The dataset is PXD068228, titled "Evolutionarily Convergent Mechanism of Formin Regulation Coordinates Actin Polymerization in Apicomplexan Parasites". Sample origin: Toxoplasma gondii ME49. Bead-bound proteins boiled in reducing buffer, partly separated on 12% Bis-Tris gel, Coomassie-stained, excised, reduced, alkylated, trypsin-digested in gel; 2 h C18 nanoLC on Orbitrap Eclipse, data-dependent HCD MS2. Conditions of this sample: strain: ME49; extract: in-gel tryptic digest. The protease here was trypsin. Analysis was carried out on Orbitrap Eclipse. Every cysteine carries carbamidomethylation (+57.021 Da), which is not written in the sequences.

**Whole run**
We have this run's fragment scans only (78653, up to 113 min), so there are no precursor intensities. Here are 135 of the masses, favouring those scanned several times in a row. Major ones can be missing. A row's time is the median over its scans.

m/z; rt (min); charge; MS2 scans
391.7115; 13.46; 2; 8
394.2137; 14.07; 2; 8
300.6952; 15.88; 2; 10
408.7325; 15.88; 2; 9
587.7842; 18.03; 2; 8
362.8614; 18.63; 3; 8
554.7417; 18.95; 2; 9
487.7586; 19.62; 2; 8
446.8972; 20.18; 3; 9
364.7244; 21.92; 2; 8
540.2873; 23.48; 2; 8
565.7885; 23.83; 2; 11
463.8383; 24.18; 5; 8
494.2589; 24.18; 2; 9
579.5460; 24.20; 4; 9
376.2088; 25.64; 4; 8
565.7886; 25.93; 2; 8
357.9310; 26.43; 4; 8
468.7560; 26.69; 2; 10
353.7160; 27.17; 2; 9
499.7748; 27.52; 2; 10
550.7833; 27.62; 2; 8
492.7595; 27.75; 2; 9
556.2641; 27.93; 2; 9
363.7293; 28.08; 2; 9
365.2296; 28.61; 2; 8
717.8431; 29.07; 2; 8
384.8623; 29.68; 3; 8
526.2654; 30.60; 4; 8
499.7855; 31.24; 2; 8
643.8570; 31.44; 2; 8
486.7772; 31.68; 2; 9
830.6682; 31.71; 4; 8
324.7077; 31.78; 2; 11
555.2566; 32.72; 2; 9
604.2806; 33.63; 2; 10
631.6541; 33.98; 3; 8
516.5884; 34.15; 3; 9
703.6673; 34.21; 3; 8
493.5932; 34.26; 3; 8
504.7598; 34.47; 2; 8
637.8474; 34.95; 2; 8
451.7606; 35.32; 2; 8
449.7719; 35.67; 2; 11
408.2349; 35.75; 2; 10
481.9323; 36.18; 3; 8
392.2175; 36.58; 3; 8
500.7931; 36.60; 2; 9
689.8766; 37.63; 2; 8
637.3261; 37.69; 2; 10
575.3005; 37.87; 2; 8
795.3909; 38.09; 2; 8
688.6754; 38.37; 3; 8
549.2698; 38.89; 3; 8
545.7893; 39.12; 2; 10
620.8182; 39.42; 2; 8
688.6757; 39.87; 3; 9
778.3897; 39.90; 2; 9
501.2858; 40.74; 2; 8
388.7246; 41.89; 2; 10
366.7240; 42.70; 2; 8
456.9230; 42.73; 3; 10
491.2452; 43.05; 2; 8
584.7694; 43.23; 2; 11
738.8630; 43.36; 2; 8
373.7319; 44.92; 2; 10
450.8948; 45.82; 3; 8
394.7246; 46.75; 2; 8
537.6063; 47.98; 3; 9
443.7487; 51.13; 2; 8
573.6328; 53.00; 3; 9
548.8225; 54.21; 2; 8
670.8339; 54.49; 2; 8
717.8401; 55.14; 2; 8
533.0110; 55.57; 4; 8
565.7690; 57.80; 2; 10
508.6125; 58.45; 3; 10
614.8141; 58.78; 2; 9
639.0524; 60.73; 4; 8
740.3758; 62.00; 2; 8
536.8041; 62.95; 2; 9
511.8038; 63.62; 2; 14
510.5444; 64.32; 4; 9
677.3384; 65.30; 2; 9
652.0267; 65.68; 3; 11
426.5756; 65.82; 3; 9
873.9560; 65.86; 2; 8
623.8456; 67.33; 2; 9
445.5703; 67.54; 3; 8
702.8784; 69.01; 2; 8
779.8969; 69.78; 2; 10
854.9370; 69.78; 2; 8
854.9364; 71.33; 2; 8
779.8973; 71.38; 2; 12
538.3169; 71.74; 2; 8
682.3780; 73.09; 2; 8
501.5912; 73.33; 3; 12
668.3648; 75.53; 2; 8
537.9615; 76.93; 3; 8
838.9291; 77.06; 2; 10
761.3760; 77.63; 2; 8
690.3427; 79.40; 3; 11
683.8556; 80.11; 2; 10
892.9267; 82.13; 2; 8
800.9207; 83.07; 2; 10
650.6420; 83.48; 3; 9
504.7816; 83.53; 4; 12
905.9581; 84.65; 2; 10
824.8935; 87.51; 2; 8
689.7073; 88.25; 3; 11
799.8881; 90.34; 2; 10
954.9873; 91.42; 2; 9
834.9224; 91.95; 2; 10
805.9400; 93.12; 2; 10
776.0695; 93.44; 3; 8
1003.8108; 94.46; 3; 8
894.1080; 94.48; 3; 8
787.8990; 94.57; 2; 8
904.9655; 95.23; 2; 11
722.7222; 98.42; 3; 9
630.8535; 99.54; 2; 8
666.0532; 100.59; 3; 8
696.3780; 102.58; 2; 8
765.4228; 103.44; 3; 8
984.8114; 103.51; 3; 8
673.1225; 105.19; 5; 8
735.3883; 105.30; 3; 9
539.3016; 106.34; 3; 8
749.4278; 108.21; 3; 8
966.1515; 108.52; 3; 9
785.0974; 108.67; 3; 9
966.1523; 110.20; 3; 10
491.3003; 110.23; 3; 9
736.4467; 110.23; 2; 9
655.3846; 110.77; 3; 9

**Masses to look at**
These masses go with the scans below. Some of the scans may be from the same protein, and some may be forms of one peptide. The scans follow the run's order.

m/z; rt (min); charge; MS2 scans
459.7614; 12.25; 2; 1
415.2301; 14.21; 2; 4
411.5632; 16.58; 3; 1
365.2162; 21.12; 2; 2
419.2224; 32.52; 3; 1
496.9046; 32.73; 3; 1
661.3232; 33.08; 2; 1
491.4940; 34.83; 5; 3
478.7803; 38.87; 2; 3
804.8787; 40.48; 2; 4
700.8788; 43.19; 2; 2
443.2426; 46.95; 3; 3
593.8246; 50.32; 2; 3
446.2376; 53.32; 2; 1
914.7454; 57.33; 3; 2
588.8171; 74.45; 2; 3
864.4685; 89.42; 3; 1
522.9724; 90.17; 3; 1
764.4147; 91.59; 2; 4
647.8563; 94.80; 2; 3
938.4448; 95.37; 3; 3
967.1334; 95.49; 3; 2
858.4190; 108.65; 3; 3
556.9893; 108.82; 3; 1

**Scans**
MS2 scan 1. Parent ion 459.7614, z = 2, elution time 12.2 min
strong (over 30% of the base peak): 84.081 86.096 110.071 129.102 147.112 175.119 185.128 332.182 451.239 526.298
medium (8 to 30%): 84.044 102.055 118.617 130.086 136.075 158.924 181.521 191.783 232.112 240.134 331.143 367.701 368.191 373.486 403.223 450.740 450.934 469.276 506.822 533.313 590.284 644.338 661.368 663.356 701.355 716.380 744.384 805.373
Proposed peptide: LAAHGPPGAK, 0.98
From: DNA-(apurinic or apyrimidinic site) endonuclease (APE, S8EWW1)
Annotation:
- 147.11: y1
- 469.28: y5
- 526.30: y6
- 663.36: y7
- 332.18: y7++
- 367.70: y8++
- 403.22: y9++
- 185.13: b2
- 129.10: y1-H2O
- 130.09: y1-NH3
- 84.08: imm(K-NH3)
- 86.10: imm(L/I)
- 110.07: imm(H)

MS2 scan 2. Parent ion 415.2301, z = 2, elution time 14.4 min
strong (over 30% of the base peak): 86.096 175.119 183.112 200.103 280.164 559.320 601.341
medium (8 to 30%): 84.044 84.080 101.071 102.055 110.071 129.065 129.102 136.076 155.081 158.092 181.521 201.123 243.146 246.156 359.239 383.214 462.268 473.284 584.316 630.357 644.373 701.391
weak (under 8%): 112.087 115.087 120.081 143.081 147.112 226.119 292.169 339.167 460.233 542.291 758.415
Proposed peptide: AGAAPSSLR, 0.99
From: Uncharacterized protein (TGME49_202760, S8F641)
Annotation:
- 175.12: y1
- 462.27: y4
- 559.32: y5
- 280.16: y5++
- 630.36: y6
- 701.39: y7
- 758.42: y8
- 129.07: b2
- 200.10: b3
- 158.09: y1-NH3
- 542.29: y5-NH3
- 101.07: a2
- 115.09: AA-CO internal
- 143.08: AA internal
- 183.11: SL-H2O internal
- 201.12: SL internal
- 86.10: imm(L/I)
- 112.09: imm(R-NH3)

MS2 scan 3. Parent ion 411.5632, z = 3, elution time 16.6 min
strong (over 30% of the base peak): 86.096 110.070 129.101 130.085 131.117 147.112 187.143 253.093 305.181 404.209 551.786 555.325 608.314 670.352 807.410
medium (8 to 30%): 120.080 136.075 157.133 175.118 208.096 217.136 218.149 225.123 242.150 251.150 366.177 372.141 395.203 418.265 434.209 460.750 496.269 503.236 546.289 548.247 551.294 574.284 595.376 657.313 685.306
Proposed peptide: LQAIHDHLSAK, 0.99
From: Uncharacterized protein (TGME49_202760, S8F641)
Annotation:
- 147.11: y1
- 218.15: y2
- 305.18: y3
- 418.27: y4
- 555.33: y5
- 670.35: y6
- 807.41: y7
- 404.21: y7++
- 460.75: y8++
- 496.27: y9++
- 242.15: b2
- 129.10: y1-H2O
- 130.09: y1-NH3
- 395.20: y7-H2O++
- 551.29: y10-H2O++
- 551.79: y10-NH3++
- 225.12: b2-NH3
- 251.15: IH internal
- 253.09: HD internal
- 366.18: IHD internal
- 503.24: IHDH internal
- 86.10: imm(L/I)
- 110.07: imm(H)

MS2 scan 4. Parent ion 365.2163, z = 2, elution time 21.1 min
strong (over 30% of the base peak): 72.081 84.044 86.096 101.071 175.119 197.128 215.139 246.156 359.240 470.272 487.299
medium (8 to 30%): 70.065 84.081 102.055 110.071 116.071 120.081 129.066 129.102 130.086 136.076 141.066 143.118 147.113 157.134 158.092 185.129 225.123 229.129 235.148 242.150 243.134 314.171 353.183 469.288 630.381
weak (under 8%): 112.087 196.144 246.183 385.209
Proposed peptide: ELAAAVR, 0.30; alternatively ELAAGLR, 0.10
Annotation (first sequence):
- 175.12: y1
- 487.30: y5
- 243.13: b2
- 314.17: b3
- 385.21: b4
- 158.09: y1-NH3
- 470.27: y5-NH3
- 225.12: b2-H2O
- 102.06: a1
- 215.14: a2
- 157.13: LA-CO internal
- 185.13: LA internal
- 242.15: AAV internal
- 72.08: imm(V)
- 84.04: imm(E-H2O)
- 86.10: imm(L/I)
- 112.09: imm(R-NH3)

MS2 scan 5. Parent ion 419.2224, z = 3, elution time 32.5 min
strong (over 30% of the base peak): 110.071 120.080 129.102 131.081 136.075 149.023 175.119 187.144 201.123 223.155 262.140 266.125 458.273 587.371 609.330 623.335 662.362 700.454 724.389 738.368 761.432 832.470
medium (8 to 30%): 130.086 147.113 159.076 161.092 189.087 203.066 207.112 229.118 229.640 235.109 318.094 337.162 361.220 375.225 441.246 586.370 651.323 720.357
Proposed peptide: SAAGHAVGFPSVR, 0.99
From: Uncharacterized protein (TGME49_226990, S8EXS4)
Annotation:
- 175.12: y1
- 361.22: y3
- 458.27: y4
- 229.64: y4++
- 662.36: y6
- 761.43: y7
- 832.47: y8
- 159.08: b2
- 651.32: b8
- 441.25: y4-NH3
- 131.08: a2
- 266.13: AGH internal
- 337.16: AAGH internal
- 110.07: imm(H)
- 120.08: imm(F)

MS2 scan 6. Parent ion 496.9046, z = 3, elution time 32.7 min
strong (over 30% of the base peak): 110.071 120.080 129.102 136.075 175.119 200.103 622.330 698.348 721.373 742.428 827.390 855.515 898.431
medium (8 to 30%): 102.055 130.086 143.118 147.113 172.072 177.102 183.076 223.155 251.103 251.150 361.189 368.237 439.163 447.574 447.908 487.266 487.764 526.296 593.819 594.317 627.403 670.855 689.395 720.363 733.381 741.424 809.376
Proposed peptide: AQLDYAEGDEHLK, 0.99
From: PX domain-containing protein (TGME49_262460, S8F7V2)
Annotation:
- 147.11: y1
- 526.30: y4
- 698.35: y6
- 827.39: y7
- 898.43: y8
- 200.10: b2
- 129.10: y1-H2O
- 130.09: y1-NH3
- 809.38: y7-H2O
- 183.08: b2-NH3
- 102.06: imm(E)
- 110.07: imm(H)
- 136.08: imm(Y)

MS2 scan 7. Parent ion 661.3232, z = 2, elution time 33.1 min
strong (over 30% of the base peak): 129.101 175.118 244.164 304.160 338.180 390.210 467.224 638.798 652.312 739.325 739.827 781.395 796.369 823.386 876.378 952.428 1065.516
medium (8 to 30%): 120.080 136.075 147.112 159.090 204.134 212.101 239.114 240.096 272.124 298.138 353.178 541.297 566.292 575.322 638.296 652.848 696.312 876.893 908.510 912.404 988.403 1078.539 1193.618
Proposed peptide: QQLEEQVEYR, 0.99
From: PX domain-containing protein (TGME49_262460, S8F7V2)
Annotation:
- 175.12: y1
- 338.18: y2
- 467.22: y3
- 566.29: y4
- 823.39: y6
- 952.43: y7
- 1065.52: y8
- 239.11: b2-H2O
- 240.10: b2-NH3
- 353.18: b3-NH3
- 739.33: b6-NH3
- 652.31: precursor-H2O++
- 136.08: imm(Y)

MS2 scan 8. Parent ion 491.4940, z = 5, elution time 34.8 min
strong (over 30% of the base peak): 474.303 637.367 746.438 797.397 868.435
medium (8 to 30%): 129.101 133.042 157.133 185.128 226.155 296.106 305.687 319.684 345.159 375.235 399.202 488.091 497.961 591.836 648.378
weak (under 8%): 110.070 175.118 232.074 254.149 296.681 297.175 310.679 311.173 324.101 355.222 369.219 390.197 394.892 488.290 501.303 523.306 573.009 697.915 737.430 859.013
Proposed peptide: no reliable match
Seems to contain ions of: IACYVTVR (2+, m/z 491.26): y1 175.12, b2 185.13, b3 345.16, y3 375.24, y4 474.30, y5 637.37, y6 797.40, y7 868.44

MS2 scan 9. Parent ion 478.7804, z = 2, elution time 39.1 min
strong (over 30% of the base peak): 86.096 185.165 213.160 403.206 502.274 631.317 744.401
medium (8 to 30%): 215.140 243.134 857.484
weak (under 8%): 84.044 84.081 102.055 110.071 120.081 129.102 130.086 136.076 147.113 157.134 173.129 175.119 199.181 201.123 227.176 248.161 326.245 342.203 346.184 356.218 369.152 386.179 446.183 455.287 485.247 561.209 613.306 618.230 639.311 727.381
Proposed peptide: VLLEVGGNR, 0.99
From: Uncharacterized protein (TGME49_202760, S8F641)
Annotation:
- 175.12: y1
- 346.18: y3
- 403.21: y4
- 502.27: y5
- 631.32: y6
- 744.40: y7
- 857.48: y8
- 213.16: b2
- 326.25: b3
- 455.29: b4
- 386.18: y4-NH3
- 485.25: y5-NH3
- 613.31: y6-H2O
- 727.38: y7-NH3
- 185.17: a2
- 199.18: LL-CO internal
- 215.14: LE-CO internal
- 227.18: LL internal
- 243.13: LE internal
- 342.20: LEV internal
- 356.22: LLE internal
- 84.04: imm(E-H2O)
- 86.10: imm(L/I)
- 102.06: imm(E)

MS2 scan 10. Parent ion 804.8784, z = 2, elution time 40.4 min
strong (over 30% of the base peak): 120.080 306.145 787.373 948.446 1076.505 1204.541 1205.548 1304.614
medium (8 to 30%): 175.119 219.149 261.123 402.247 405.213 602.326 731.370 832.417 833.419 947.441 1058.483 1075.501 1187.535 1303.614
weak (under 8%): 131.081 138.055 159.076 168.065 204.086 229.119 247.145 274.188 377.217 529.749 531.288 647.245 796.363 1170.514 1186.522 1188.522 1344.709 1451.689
Proposed peptide: SAFVEQDTEAEQVR, 0.99
From: Uncharacterized protein (TGME49_202760, S8F641)
Annotation:
- 175.12: y1
- 274.19: y2
- 402.25: y3
- 531.29: y4
- 602.33: y5
- 731.37: y6
- 832.42: y7
- 947.44: y8
- 1075.50: y9
- 1204.54: y10
- 1303.61: y11
- 159.08: b2
- 306.15: b3
- 405.21: b4
- 1058.48: y9-NH3
- 131.08: a2
- 377.22: a4
- 796.36: precursor-NH3++
- 219.15: FV-CO internal
- 229.12: VE internal
- 247.15: FV internal
- 120.08: imm(F)

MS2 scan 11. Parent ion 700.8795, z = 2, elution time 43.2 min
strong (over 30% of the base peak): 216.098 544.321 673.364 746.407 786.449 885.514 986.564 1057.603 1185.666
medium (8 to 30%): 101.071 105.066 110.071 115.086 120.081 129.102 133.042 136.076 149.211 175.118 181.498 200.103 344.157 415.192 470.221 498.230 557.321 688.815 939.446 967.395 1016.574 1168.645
Proposed peptide: SQQATVLELQQR, 0.99
From: Uncharacterized protein (TGME49_226990, S8EXS4)
Annotation:
- 175.12: y1
- 544.32: y4
- 673.36: y5
- 786.45: y6
- 885.51: y7
- 986.56: y8
- 1057.60: y9
- 1185.67: y10
- 216.10: b2
- 344.16: b3
- 415.19: b4
- 498.23: b5-H2O
- 200.10: QA internal
- 101.07: imm(Q)

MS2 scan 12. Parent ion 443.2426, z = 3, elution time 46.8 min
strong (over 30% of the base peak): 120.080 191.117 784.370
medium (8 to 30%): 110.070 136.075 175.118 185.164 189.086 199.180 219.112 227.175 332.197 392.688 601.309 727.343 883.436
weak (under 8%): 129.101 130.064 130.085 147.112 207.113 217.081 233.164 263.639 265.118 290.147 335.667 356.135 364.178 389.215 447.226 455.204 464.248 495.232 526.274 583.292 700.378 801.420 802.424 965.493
Proposed peptide: AFLIVGGSGHVDR, 0.99
From: Uncharacterized protein (TGME49_202760, S8F641)
Annotation:
- 175.12: y1
- 290.15: y2
- 389.22: y3
- 526.27: y4
- 263.64: y4++
- 583.29: y5
- 335.67: y6++
- 727.34: y7
- 364.18: y7++
- 784.37: y8
- 392.69: y8++
- 883.44: y9
- 219.11: b2
- 332.20: b3
- 191.12: a2
- 199.18: LI-CO internal
- 227.18: LI internal
- 110.07: imm(H)
- 120.08: imm(F)

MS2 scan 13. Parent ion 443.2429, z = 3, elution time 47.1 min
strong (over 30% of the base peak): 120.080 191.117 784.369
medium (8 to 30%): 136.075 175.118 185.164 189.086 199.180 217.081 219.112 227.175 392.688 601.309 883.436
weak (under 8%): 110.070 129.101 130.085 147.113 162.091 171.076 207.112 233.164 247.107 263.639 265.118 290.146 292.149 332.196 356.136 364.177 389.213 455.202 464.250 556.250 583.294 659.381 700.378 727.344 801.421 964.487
Same precursor as scan 12 and at about the same time. Shared peaks include scan 12's y3, y4++, y5, y7, y7++, y8, y8++ and y9.
Proposed peptide: AFLIVGGSGHVDR, 0.99
From: Uncharacterized protein (TGME49_202760, S8F641)
Annotation:
- 175.12: y1
- 290.15: y2
- 389.21: y3
- 263.64: y4++
- 583.29: y5
- 292.15: y5++
- 727.34: y7
- 364.18: y7++
- 784.37: y8
- 392.69: y8++
- 883.44: y9
- 219.11: b2
- 332.20: b3
- 191.12: a2
- 199.18: LI-CO internal
- 227.18: LI internal
- 110.07: imm(H)
- 120.08: imm(F)

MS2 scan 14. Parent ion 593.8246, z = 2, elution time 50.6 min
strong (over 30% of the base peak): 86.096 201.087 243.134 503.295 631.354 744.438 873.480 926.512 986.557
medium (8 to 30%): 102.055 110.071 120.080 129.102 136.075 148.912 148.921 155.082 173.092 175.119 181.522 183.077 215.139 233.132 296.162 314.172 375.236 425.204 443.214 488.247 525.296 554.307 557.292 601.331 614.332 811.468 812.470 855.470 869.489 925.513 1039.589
Proposed peptide: EALELQQSLR, 0.99
From: Uncharacterized protein (TGME49_226990, S8EXS4)
Annotation:
- 175.12: y1
- 375.24: y3
- 503.30: y4
- 631.35: y5
- 744.44: y6
- 873.48: y7
- 986.56: y8
- 201.09: b2
- 314.17: b3
- 443.21: b4
- 614.33: y5-NH3
- 855.47: y7-H2O
- 1039.59: y9-H2O
- 183.08: b2-H2O
- 296.16: b3-H2O
- 425.20: b4-H2O
- 102.06: a1
- 173.09: a2
- 215.14: LE-CO internal
- 243.13: LE internal
- 86.10: imm(L/I)

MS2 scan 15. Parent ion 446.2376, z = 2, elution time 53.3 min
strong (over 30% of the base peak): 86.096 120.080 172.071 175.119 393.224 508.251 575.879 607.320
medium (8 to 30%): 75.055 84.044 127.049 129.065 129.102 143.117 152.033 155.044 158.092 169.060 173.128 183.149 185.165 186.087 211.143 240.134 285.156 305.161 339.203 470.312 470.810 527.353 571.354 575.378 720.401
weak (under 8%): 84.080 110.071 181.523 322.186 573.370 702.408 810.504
Proposed peptide: GNLVDAFR, 0.99
From: DNA-(apurinic or apyrimidinic site) endonuclease (APE, S8EWW1)
Annotation:
- 175.12: y1
- 322.19: y2
- 393.22: y3
- 508.25: y4
- 607.32: y5
- 720.40: y6
- 172.07: b2
- 285.16: b3
- 158.09: y1-NH3
- 305.16: y2-NH3
- 155.04: b2-NH3
- 86.10: imm(L/I)
- 120.08: imm(F)

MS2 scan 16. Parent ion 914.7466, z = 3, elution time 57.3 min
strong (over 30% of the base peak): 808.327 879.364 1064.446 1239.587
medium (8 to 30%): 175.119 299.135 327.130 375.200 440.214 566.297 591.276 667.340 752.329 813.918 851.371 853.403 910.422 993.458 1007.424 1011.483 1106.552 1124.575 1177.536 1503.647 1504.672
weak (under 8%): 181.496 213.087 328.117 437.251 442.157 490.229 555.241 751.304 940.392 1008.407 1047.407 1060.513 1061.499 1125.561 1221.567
Proposed peptide: SVIHETADGTIDPDNIGQAGCTDAER, 0.99
From: DNA-(apurinic or apyrimidinic site) endonuclease (APE, S8EWW1)
Annotation:
- 175.12: y1
- 375.20: y3
- 490.23: y4
- 591.28: y5
- 751.30: y6
- 808.33: y7
- 879.36: y8
- 1007.42: y9
- 1064.45: y10
- 1177.54: y11
- 1503.65: y14
- 752.33: y14++
- 437.25: b4
- 566.30: b5
- 667.34: b6
- 853.40: b8
- 910.42: b9
- 1011.48: b10
- 1124.58: b11
- 1239.59: b12
- 1047.41: y10-NH3
- 993.46: b10-H2O
- 1106.55: b11-H2O
- 1221.57: b12-H2O
- 213.09: DP internal
- 327.13: PDN internal
- 328.12: DPD internal
- 440.21: PDNI internal
- 442.16: DPDN internal

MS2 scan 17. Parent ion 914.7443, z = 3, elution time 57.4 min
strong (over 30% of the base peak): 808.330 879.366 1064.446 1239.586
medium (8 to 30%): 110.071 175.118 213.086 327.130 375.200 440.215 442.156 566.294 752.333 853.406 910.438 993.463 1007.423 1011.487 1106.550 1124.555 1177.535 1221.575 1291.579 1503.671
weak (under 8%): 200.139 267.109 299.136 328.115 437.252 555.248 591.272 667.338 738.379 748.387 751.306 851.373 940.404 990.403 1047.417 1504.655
Same precursor as scan 16 and at about the same time. The peaks in common include scan 16's y6, y7, y8, y9, y10, y11, y14 and y14++.
Proposed peptide: SVIHETADGTIDPDNIGQAGCTDAER, 0.99
From: DNA-(apurinic or apyrimidinic site) endonuclease (APE, S8EWW1)
Annotation:
- 175.12: y1
- 375.20: y3
- 591.27: y5
- 751.31: y6
- 808.33: y7
- 879.37: y8
- 1007.42: y9
- 1064.45: y10
- 1177.54: y11
- 1291.58: y12
- 1503.67: y14
- 752.33: y14++
- 437.25: b4
- 566.29: b5
- 667.34: b6
- 738.38: b7
- 853.41: b8
- 910.44: b9
- 1011.49: b10
- 1124.56: b11
- 1239.59: b12
- 990.40: y9-NH3
- 1047.42: y10-NH3
- 993.46: b10-H2O
- 1106.55: b11-H2O
- 1221.58: b12-H2O
- 213.09: DP internal
- 267.11: HE internal
- 327.13: PDN internal
- 328.12: DPD internal
- 440.22: PDNI internal
- 442.16: DPDN internal
- 110.07: imm(H)

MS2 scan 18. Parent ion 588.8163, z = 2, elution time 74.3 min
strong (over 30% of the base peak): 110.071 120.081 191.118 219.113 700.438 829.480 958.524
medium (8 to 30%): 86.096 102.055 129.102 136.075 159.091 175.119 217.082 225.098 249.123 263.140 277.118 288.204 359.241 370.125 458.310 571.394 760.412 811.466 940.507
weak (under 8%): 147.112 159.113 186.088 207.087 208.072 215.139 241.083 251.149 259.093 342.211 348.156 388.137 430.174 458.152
Proposed peptide: AFEEELVALR, 0.99
From: Uncharacterized protein (TGME49_226990, S8EXS4)
Annotation:
- 175.12: y1
- 288.20: y2
- 359.24: y3
- 458.31: y4
- 571.39: y5
- 700.44: y6
- 829.48: y7
- 958.52: y8
- 219.11: b2
- 348.16: b3
- 342.21: y3-NH3
- 811.47: y7-H2O
- 940.51: y8-H2O
- 191.12: a2
- 241.08: EE-H2O internal
- 249.12: FE-CO internal
- 259.09: EE internal
- 277.12: FE internal
- 370.13: EEE-H2O internal
- 388.14: EEE internal
- 86.10: imm(L/I)
- 102.06: imm(E)
- 120.08: imm(F)

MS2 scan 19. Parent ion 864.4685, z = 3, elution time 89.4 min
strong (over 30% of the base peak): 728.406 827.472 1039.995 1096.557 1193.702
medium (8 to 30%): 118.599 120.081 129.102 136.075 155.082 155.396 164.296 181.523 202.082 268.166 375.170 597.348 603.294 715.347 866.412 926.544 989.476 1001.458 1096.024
Proposed peptide: NSASQGQQSLLNVAPGIVVSGQLPAR, 0.60
From: Uncharacterized protein (TGME49_226990, S8EXS4), if the peptide is right
Annotation:
- 728.41: y7
- 827.47: y8
- 926.54: y9
- 1193.70: y12
- 597.35: y12++
- 202.08: b2
- 1001.46: b10
- 155.08: PG internal
- 268.17: VAP internal

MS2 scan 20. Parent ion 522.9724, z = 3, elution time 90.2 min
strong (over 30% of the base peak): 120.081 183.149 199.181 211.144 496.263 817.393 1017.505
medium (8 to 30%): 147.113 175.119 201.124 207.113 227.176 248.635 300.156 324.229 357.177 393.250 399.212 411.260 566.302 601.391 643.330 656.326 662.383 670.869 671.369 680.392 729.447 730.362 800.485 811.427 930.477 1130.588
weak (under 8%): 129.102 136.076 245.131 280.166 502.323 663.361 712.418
Proposed peptide: LIPLLSLSSFPSHR, 0.99
From: PX domain-containing protein (TGME49_262460, S8F7V2)
Annotation:
- 175.12: y1
- 399.21: y3
- 496.26: y4
- 248.64: y4++
- 643.33: y5
- 730.36: y6
- 817.39: y7
- 930.48: y8
- 1017.51: y9
- 1130.59: y10
- 670.87: y12++
- 227.18: b2
- 324.23: b3
- 199.18: a2
- 183.15: IP-CO internal
- 201.12: LS internal
- 211.14: IP internal
- 411.26: PLLS internal
- 120.08: imm(F)
- 671.37: y12++ M+1
Likely interfering peptide: LADIGEGIAQVELLK (3+, m/z 523.63): y1 147.11, b3 300.16, y4 502.32, y5 601.39, b7 656.33, y6 729.45, y7 800.49

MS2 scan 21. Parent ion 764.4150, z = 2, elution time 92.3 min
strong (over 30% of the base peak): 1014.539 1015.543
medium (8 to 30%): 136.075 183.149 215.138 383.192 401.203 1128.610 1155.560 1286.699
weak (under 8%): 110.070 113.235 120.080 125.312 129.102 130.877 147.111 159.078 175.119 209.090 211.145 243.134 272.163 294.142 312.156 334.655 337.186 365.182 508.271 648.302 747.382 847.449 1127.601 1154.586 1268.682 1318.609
Proposed peptide: EISALPAVVCEALR, 0.90
From: DNA-(apurinic or apyrimidinic site) endonuclease (APE, S8EWW1)
Annotation:
- 175.12: y1
- 747.38: y6
- 1014.54: y9
- 243.13: b2
- 401.20: b4
- 312.16: b3-H2O
- 383.19: b4-H2O
- 215.14: a2
- 272.16: ISA internal

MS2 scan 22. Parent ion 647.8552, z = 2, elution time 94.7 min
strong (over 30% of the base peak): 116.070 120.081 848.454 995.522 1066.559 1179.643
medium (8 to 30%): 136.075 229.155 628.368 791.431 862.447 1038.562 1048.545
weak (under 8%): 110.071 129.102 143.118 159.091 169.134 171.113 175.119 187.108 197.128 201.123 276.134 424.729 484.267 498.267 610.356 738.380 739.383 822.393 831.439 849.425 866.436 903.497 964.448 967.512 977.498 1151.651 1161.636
Proposed peptide: KGEVTLYGFALP, 0.99
From: Uncharacterized protein (TGME49_202760, S8F641)
Annotation:
- 116.07: y1
- 229.16: y2
- 628.37: b6
- 791.43: b7
- 848.45: b8
- 424.73: b8++
- 995.52: b9
- 498.27: b9++
- 1066.56: b10
- 1179.64: b11
- 610.36: b6-H2O
- 1048.55: b10-H2O
- 1161.64: b11-H2O
- 1038.56: a10
- 1151.65: a11
- 201.12: VT internal
- 276.13: GFA internal
- 120.08: imm(F)
- 136.08: imm(Y)

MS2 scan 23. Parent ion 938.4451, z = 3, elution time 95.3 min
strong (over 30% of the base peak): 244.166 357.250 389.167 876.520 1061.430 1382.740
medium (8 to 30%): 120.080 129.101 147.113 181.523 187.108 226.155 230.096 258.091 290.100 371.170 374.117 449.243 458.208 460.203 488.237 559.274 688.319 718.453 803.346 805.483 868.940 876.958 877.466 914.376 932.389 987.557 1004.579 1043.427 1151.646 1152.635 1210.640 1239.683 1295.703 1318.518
Proposed peptide: VSSDVAEDEEPCLSGSFQASTFILPK, 0.99
From: Uncharacterized protein (TGME49_202760, S8F641)
Annotation:
- 147.11: y1
- 244.17: y2
- 357.25: y3
- 718.45: y6
- 805.48: y7
- 876.52: y8
- 1004.58: y9
- 1151.65: y10
- 1295.70: y12
- 1382.74: y13
- 876.96: y16++
- 187.11: b2
- 389.17: b4
- 488.24: b5
- 559.27: b6
- 688.32: b7
- 803.35: b8
- 932.39: b9
- 1061.43: b10
- 1318.52: b12
- 129.10: y1-H2O
- 226.16: y2-H2O
- 987.56: y9-NH3
- 914.38: b9-H2O
- 1043.43: b10-H2O
- 230.10: PC-CO internal
- 258.09: PC internal
- 290.10: SSD internal
- 374.12: EDE internal
- 449.24: STFI internal
- 458.21: PCLS internal
- 120.08: imm(F)
- 877.47: y16++ M+1

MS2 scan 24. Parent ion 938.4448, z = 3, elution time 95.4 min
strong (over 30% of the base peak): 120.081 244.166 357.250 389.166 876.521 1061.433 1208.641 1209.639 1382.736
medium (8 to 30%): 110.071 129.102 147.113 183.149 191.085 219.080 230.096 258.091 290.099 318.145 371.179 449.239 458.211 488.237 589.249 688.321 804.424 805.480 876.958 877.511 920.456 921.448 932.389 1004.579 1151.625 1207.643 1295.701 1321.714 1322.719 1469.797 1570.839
Same precursor as scan 23 and at about the same time. Shared peaks include scan 23's y2, y3, y7, y8, y9, y12, y13 and y16++.
Proposed peptide: VSSDVAEDEEPCLSGSFQASTFILPK, 0.99
From: Uncharacterized protein (TGME49_202760, S8F641)
Annotation:
- 147.11: y1
- 244.17: y2
- 357.25: y3
- 805.48: y7
- 876.52: y8
- 1004.58: y9
- 1295.70: y12
- 1382.74: y13
- 876.96: y16++
- 389.17: b4
- 488.24: b5
- 688.32: b7
- 932.39: b9
- 1061.43: b10
- 129.10: y1-H2O
- 230.10: PC-CO internal
- 258.09: PC internal
- 290.10: SSD internal
- 449.24: STFI internal
- 458.21: PCLS internal
- 120.08: imm(F)

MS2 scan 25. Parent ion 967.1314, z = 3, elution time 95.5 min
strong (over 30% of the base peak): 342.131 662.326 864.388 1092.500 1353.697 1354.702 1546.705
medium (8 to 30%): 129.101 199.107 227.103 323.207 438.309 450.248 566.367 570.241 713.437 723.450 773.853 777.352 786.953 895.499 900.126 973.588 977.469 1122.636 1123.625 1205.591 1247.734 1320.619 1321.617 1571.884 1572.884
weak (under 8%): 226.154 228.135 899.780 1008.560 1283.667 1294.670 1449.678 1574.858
Proposed peptide: KPLVWVGDLNCAPEDIDLSDPDQFR, 0.90
From: DNA-(apurinic or apyrimidinic site) endonuclease (APE, S8EWW1)
Annotation:
- 450.25: y3
- 662.33: y5
- 777.35: y6
- 864.39: y7
- 977.47: y8
- 1092.50: y9
- 1205.59: y10
- 1320.62: y11
- 1546.71: y13
- 773.85: y13++
- 226.15: b2
- 438.31: b4
- 723.45: b6
- 895.50: b8
- 1122.64: b10
- 1353.70: b12
- 199.11: PE-CO internal
- 227.10: PE internal
- 228.14: LN internal
- 342.13: PED internal
- 570.24: PEDID internal
- 1321.62: y11 M+1
- 1354.70: b12 M+1

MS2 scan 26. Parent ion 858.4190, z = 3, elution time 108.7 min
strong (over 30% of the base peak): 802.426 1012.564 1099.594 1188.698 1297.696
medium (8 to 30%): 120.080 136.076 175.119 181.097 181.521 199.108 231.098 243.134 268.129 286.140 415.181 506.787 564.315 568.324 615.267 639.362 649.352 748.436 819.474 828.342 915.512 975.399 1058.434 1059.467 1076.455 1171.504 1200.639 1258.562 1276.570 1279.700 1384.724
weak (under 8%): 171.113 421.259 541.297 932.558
Proposed peptide: TEGPTESSGETLSPTSPLYAFFVR, 0.99
From: Uncharacterized protein (TGME49_202760, S8F641)
Annotation:
- 175.12: y1
- 421.26: y3
- 568.32: y4
- 639.36: y5
- 802.43: y6
- 915.51: y7
- 1012.56: y8
- 506.79: y8++
- 1099.59: y9
- 1200.64: y10
- 1297.70: y11
- 649.35: y11++
- 1384.72: y12
- 231.10: b2
- 615.27: b6
- 975.40: b10
- 1276.57: b13
- 541.30: y9-H2O++
- 1279.70: y11-H2O
- 828.34: b9-H2O
- 1058.43: b11-H2O
- 1171.50: b12-H2O
- 1258.56: b13-H2O
- 171.11: PT-CO internal
- 181.10: PT-H2O internal
- 199.11: PT internal
- 268.13: SPT-H2O internal
- 286.14: SPT internal
- 415.18: PTES internal
- 120.08: imm(F)
- 136.08: imm(Y)

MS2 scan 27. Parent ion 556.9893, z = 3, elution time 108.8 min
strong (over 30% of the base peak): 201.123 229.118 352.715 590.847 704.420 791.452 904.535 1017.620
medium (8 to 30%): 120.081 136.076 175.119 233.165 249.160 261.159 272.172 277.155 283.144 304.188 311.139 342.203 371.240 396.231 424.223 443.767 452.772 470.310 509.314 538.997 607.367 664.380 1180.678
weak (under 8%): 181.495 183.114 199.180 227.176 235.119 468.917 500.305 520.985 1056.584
Proposed peptide: DLLFYLLSPHVVPR, 0.99
From: PX domain-containing protein (TGME49_262460, S8F7V2)
Annotation:
- 175.12: y1
- 272.17: y2
- 371.24: y3
- 470.31: y4
- 607.37: y5
- 304.19: y5++
- 704.42: y6
- 352.72: y6++
- 791.45: y7
- 396.23: y7++
- 904.54: y8
- 452.77: y8++
- 1017.62: y9
- 509.31: y9++
- 1180.68: y10
- 590.85: y10++
- 664.38: y11++
- 229.12: b2
- 342.20: b3
- 443.77: y8-H2O++
- 500.31: y9-H2O++
- 201.12: a2
- 199.18: LL-CO internal
- 227.18: LL internal
- 233.17: LF-CO internal
- 235.12: PH internal
- 249.16: YL-CO internal
- 261.16: LF internal
- 277.16: YL internal
- 283.14: FY-CO internal
- 311.14: FY internal
- 424.22: LFY internal
- 120.08: imm(F)
- 136.08: imm(Y)

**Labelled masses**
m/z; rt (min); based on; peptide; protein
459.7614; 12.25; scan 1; LAAHGPPGAK; APE
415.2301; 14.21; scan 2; AGAAPSSLR; Uncharacterized protein (S8F641)
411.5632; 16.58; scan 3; LQAIHDHLSAK; Uncharacterized protein (S8F641)
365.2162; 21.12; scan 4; ELAAAVR (only a guess); -
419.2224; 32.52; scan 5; SAAGHAVGFPSVR; Uncharacterized protein (S8EXS4)
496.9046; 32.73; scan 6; AQLDYAEGDEHLK; PX domain-containing protein (S8F7V2)
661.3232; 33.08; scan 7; QQLEEQVEYR; PX domain-containing protein (S8F7V2)
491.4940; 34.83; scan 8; unknown; -
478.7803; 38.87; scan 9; VLLEVGGNR; Uncharacterized protein (S8F641)
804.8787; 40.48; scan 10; SAFVEQDTEAEQVR; Uncharacterized protein (S8F641)
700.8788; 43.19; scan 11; SQQATVLELQQR; Uncharacterized protein (S8EXS4)
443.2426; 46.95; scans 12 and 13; AFLIVGGSGHVDR; Uncharacterized protein (S8F641)
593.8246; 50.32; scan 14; EALELQQSLR; Uncharacterized protein (S8EXS4)
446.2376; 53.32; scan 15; GNLVDAFR; APE
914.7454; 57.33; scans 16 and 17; SVIHETADGTIDPDNIGQAGCTDAER; APE
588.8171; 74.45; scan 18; AFEEELVALR; Uncharacterized protein (S8EXS4)
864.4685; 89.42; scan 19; NSASQGQQSLLNVAPGIVVSGQLPAR (uncertain); Uncharacterized protein (S8EXS4), if the peptide is right
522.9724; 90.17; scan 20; LIPLLSLSSFPSHR; PX domain-containing protein (S8F7V2)
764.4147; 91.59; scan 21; EISALPAVVCEALR; APE
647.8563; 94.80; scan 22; KGEVTLYGFALP; Uncharacterized protein (S8F641)
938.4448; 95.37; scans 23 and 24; VSSDVAEDEEPCLSGSFQASTFILPK; Uncharacterized protein (S8F641)
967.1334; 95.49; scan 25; KPLVWVGDLNCAPEDIDLSDPDQFR; APE
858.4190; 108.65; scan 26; TEGPTESSGETLSPTSPLYAFFVR; Uncharacterized protein (S8F641)
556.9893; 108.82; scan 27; DLLFYLLSPHVVPR; PX domain-containing protein (S8F7V2)

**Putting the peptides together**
- Scans 1, 15, 16, 17, 21 and 25: 5 peptides of DNA-(apurinic or apyrimidinic site) endonuclease (APE, S8EWW1). These scans cover residues 243-252, 380-430, 440-447 and 528-541 of its 616 residues.
- Scans 2, 3, 9, 10, 12, 13, 22, 23, 24 and 26: 8 peptides of Uncharacterized protein (TGME49_202760, S8F641). These scans cover residues 6-16, 68-91, 173-186, 232-240, 274-295 and 327-364 of its 364 residues.
- Scans 5, 11, 14 and 18: 4 peptides of Uncharacterized protein (TGME49_226990, S8EXS4). These scans cover residues 96-108, 200-221 and 228-237 of its 676 residues. Scan 19 may belong here too.
- Scans 6, 7, 20 and 27: 4 peptides of PX domain-containing protein (TGME49_262460, S8F7V2). These scans cover residues 1265-1292, 2131-2140 and 2488-2500 of its 2502 residues.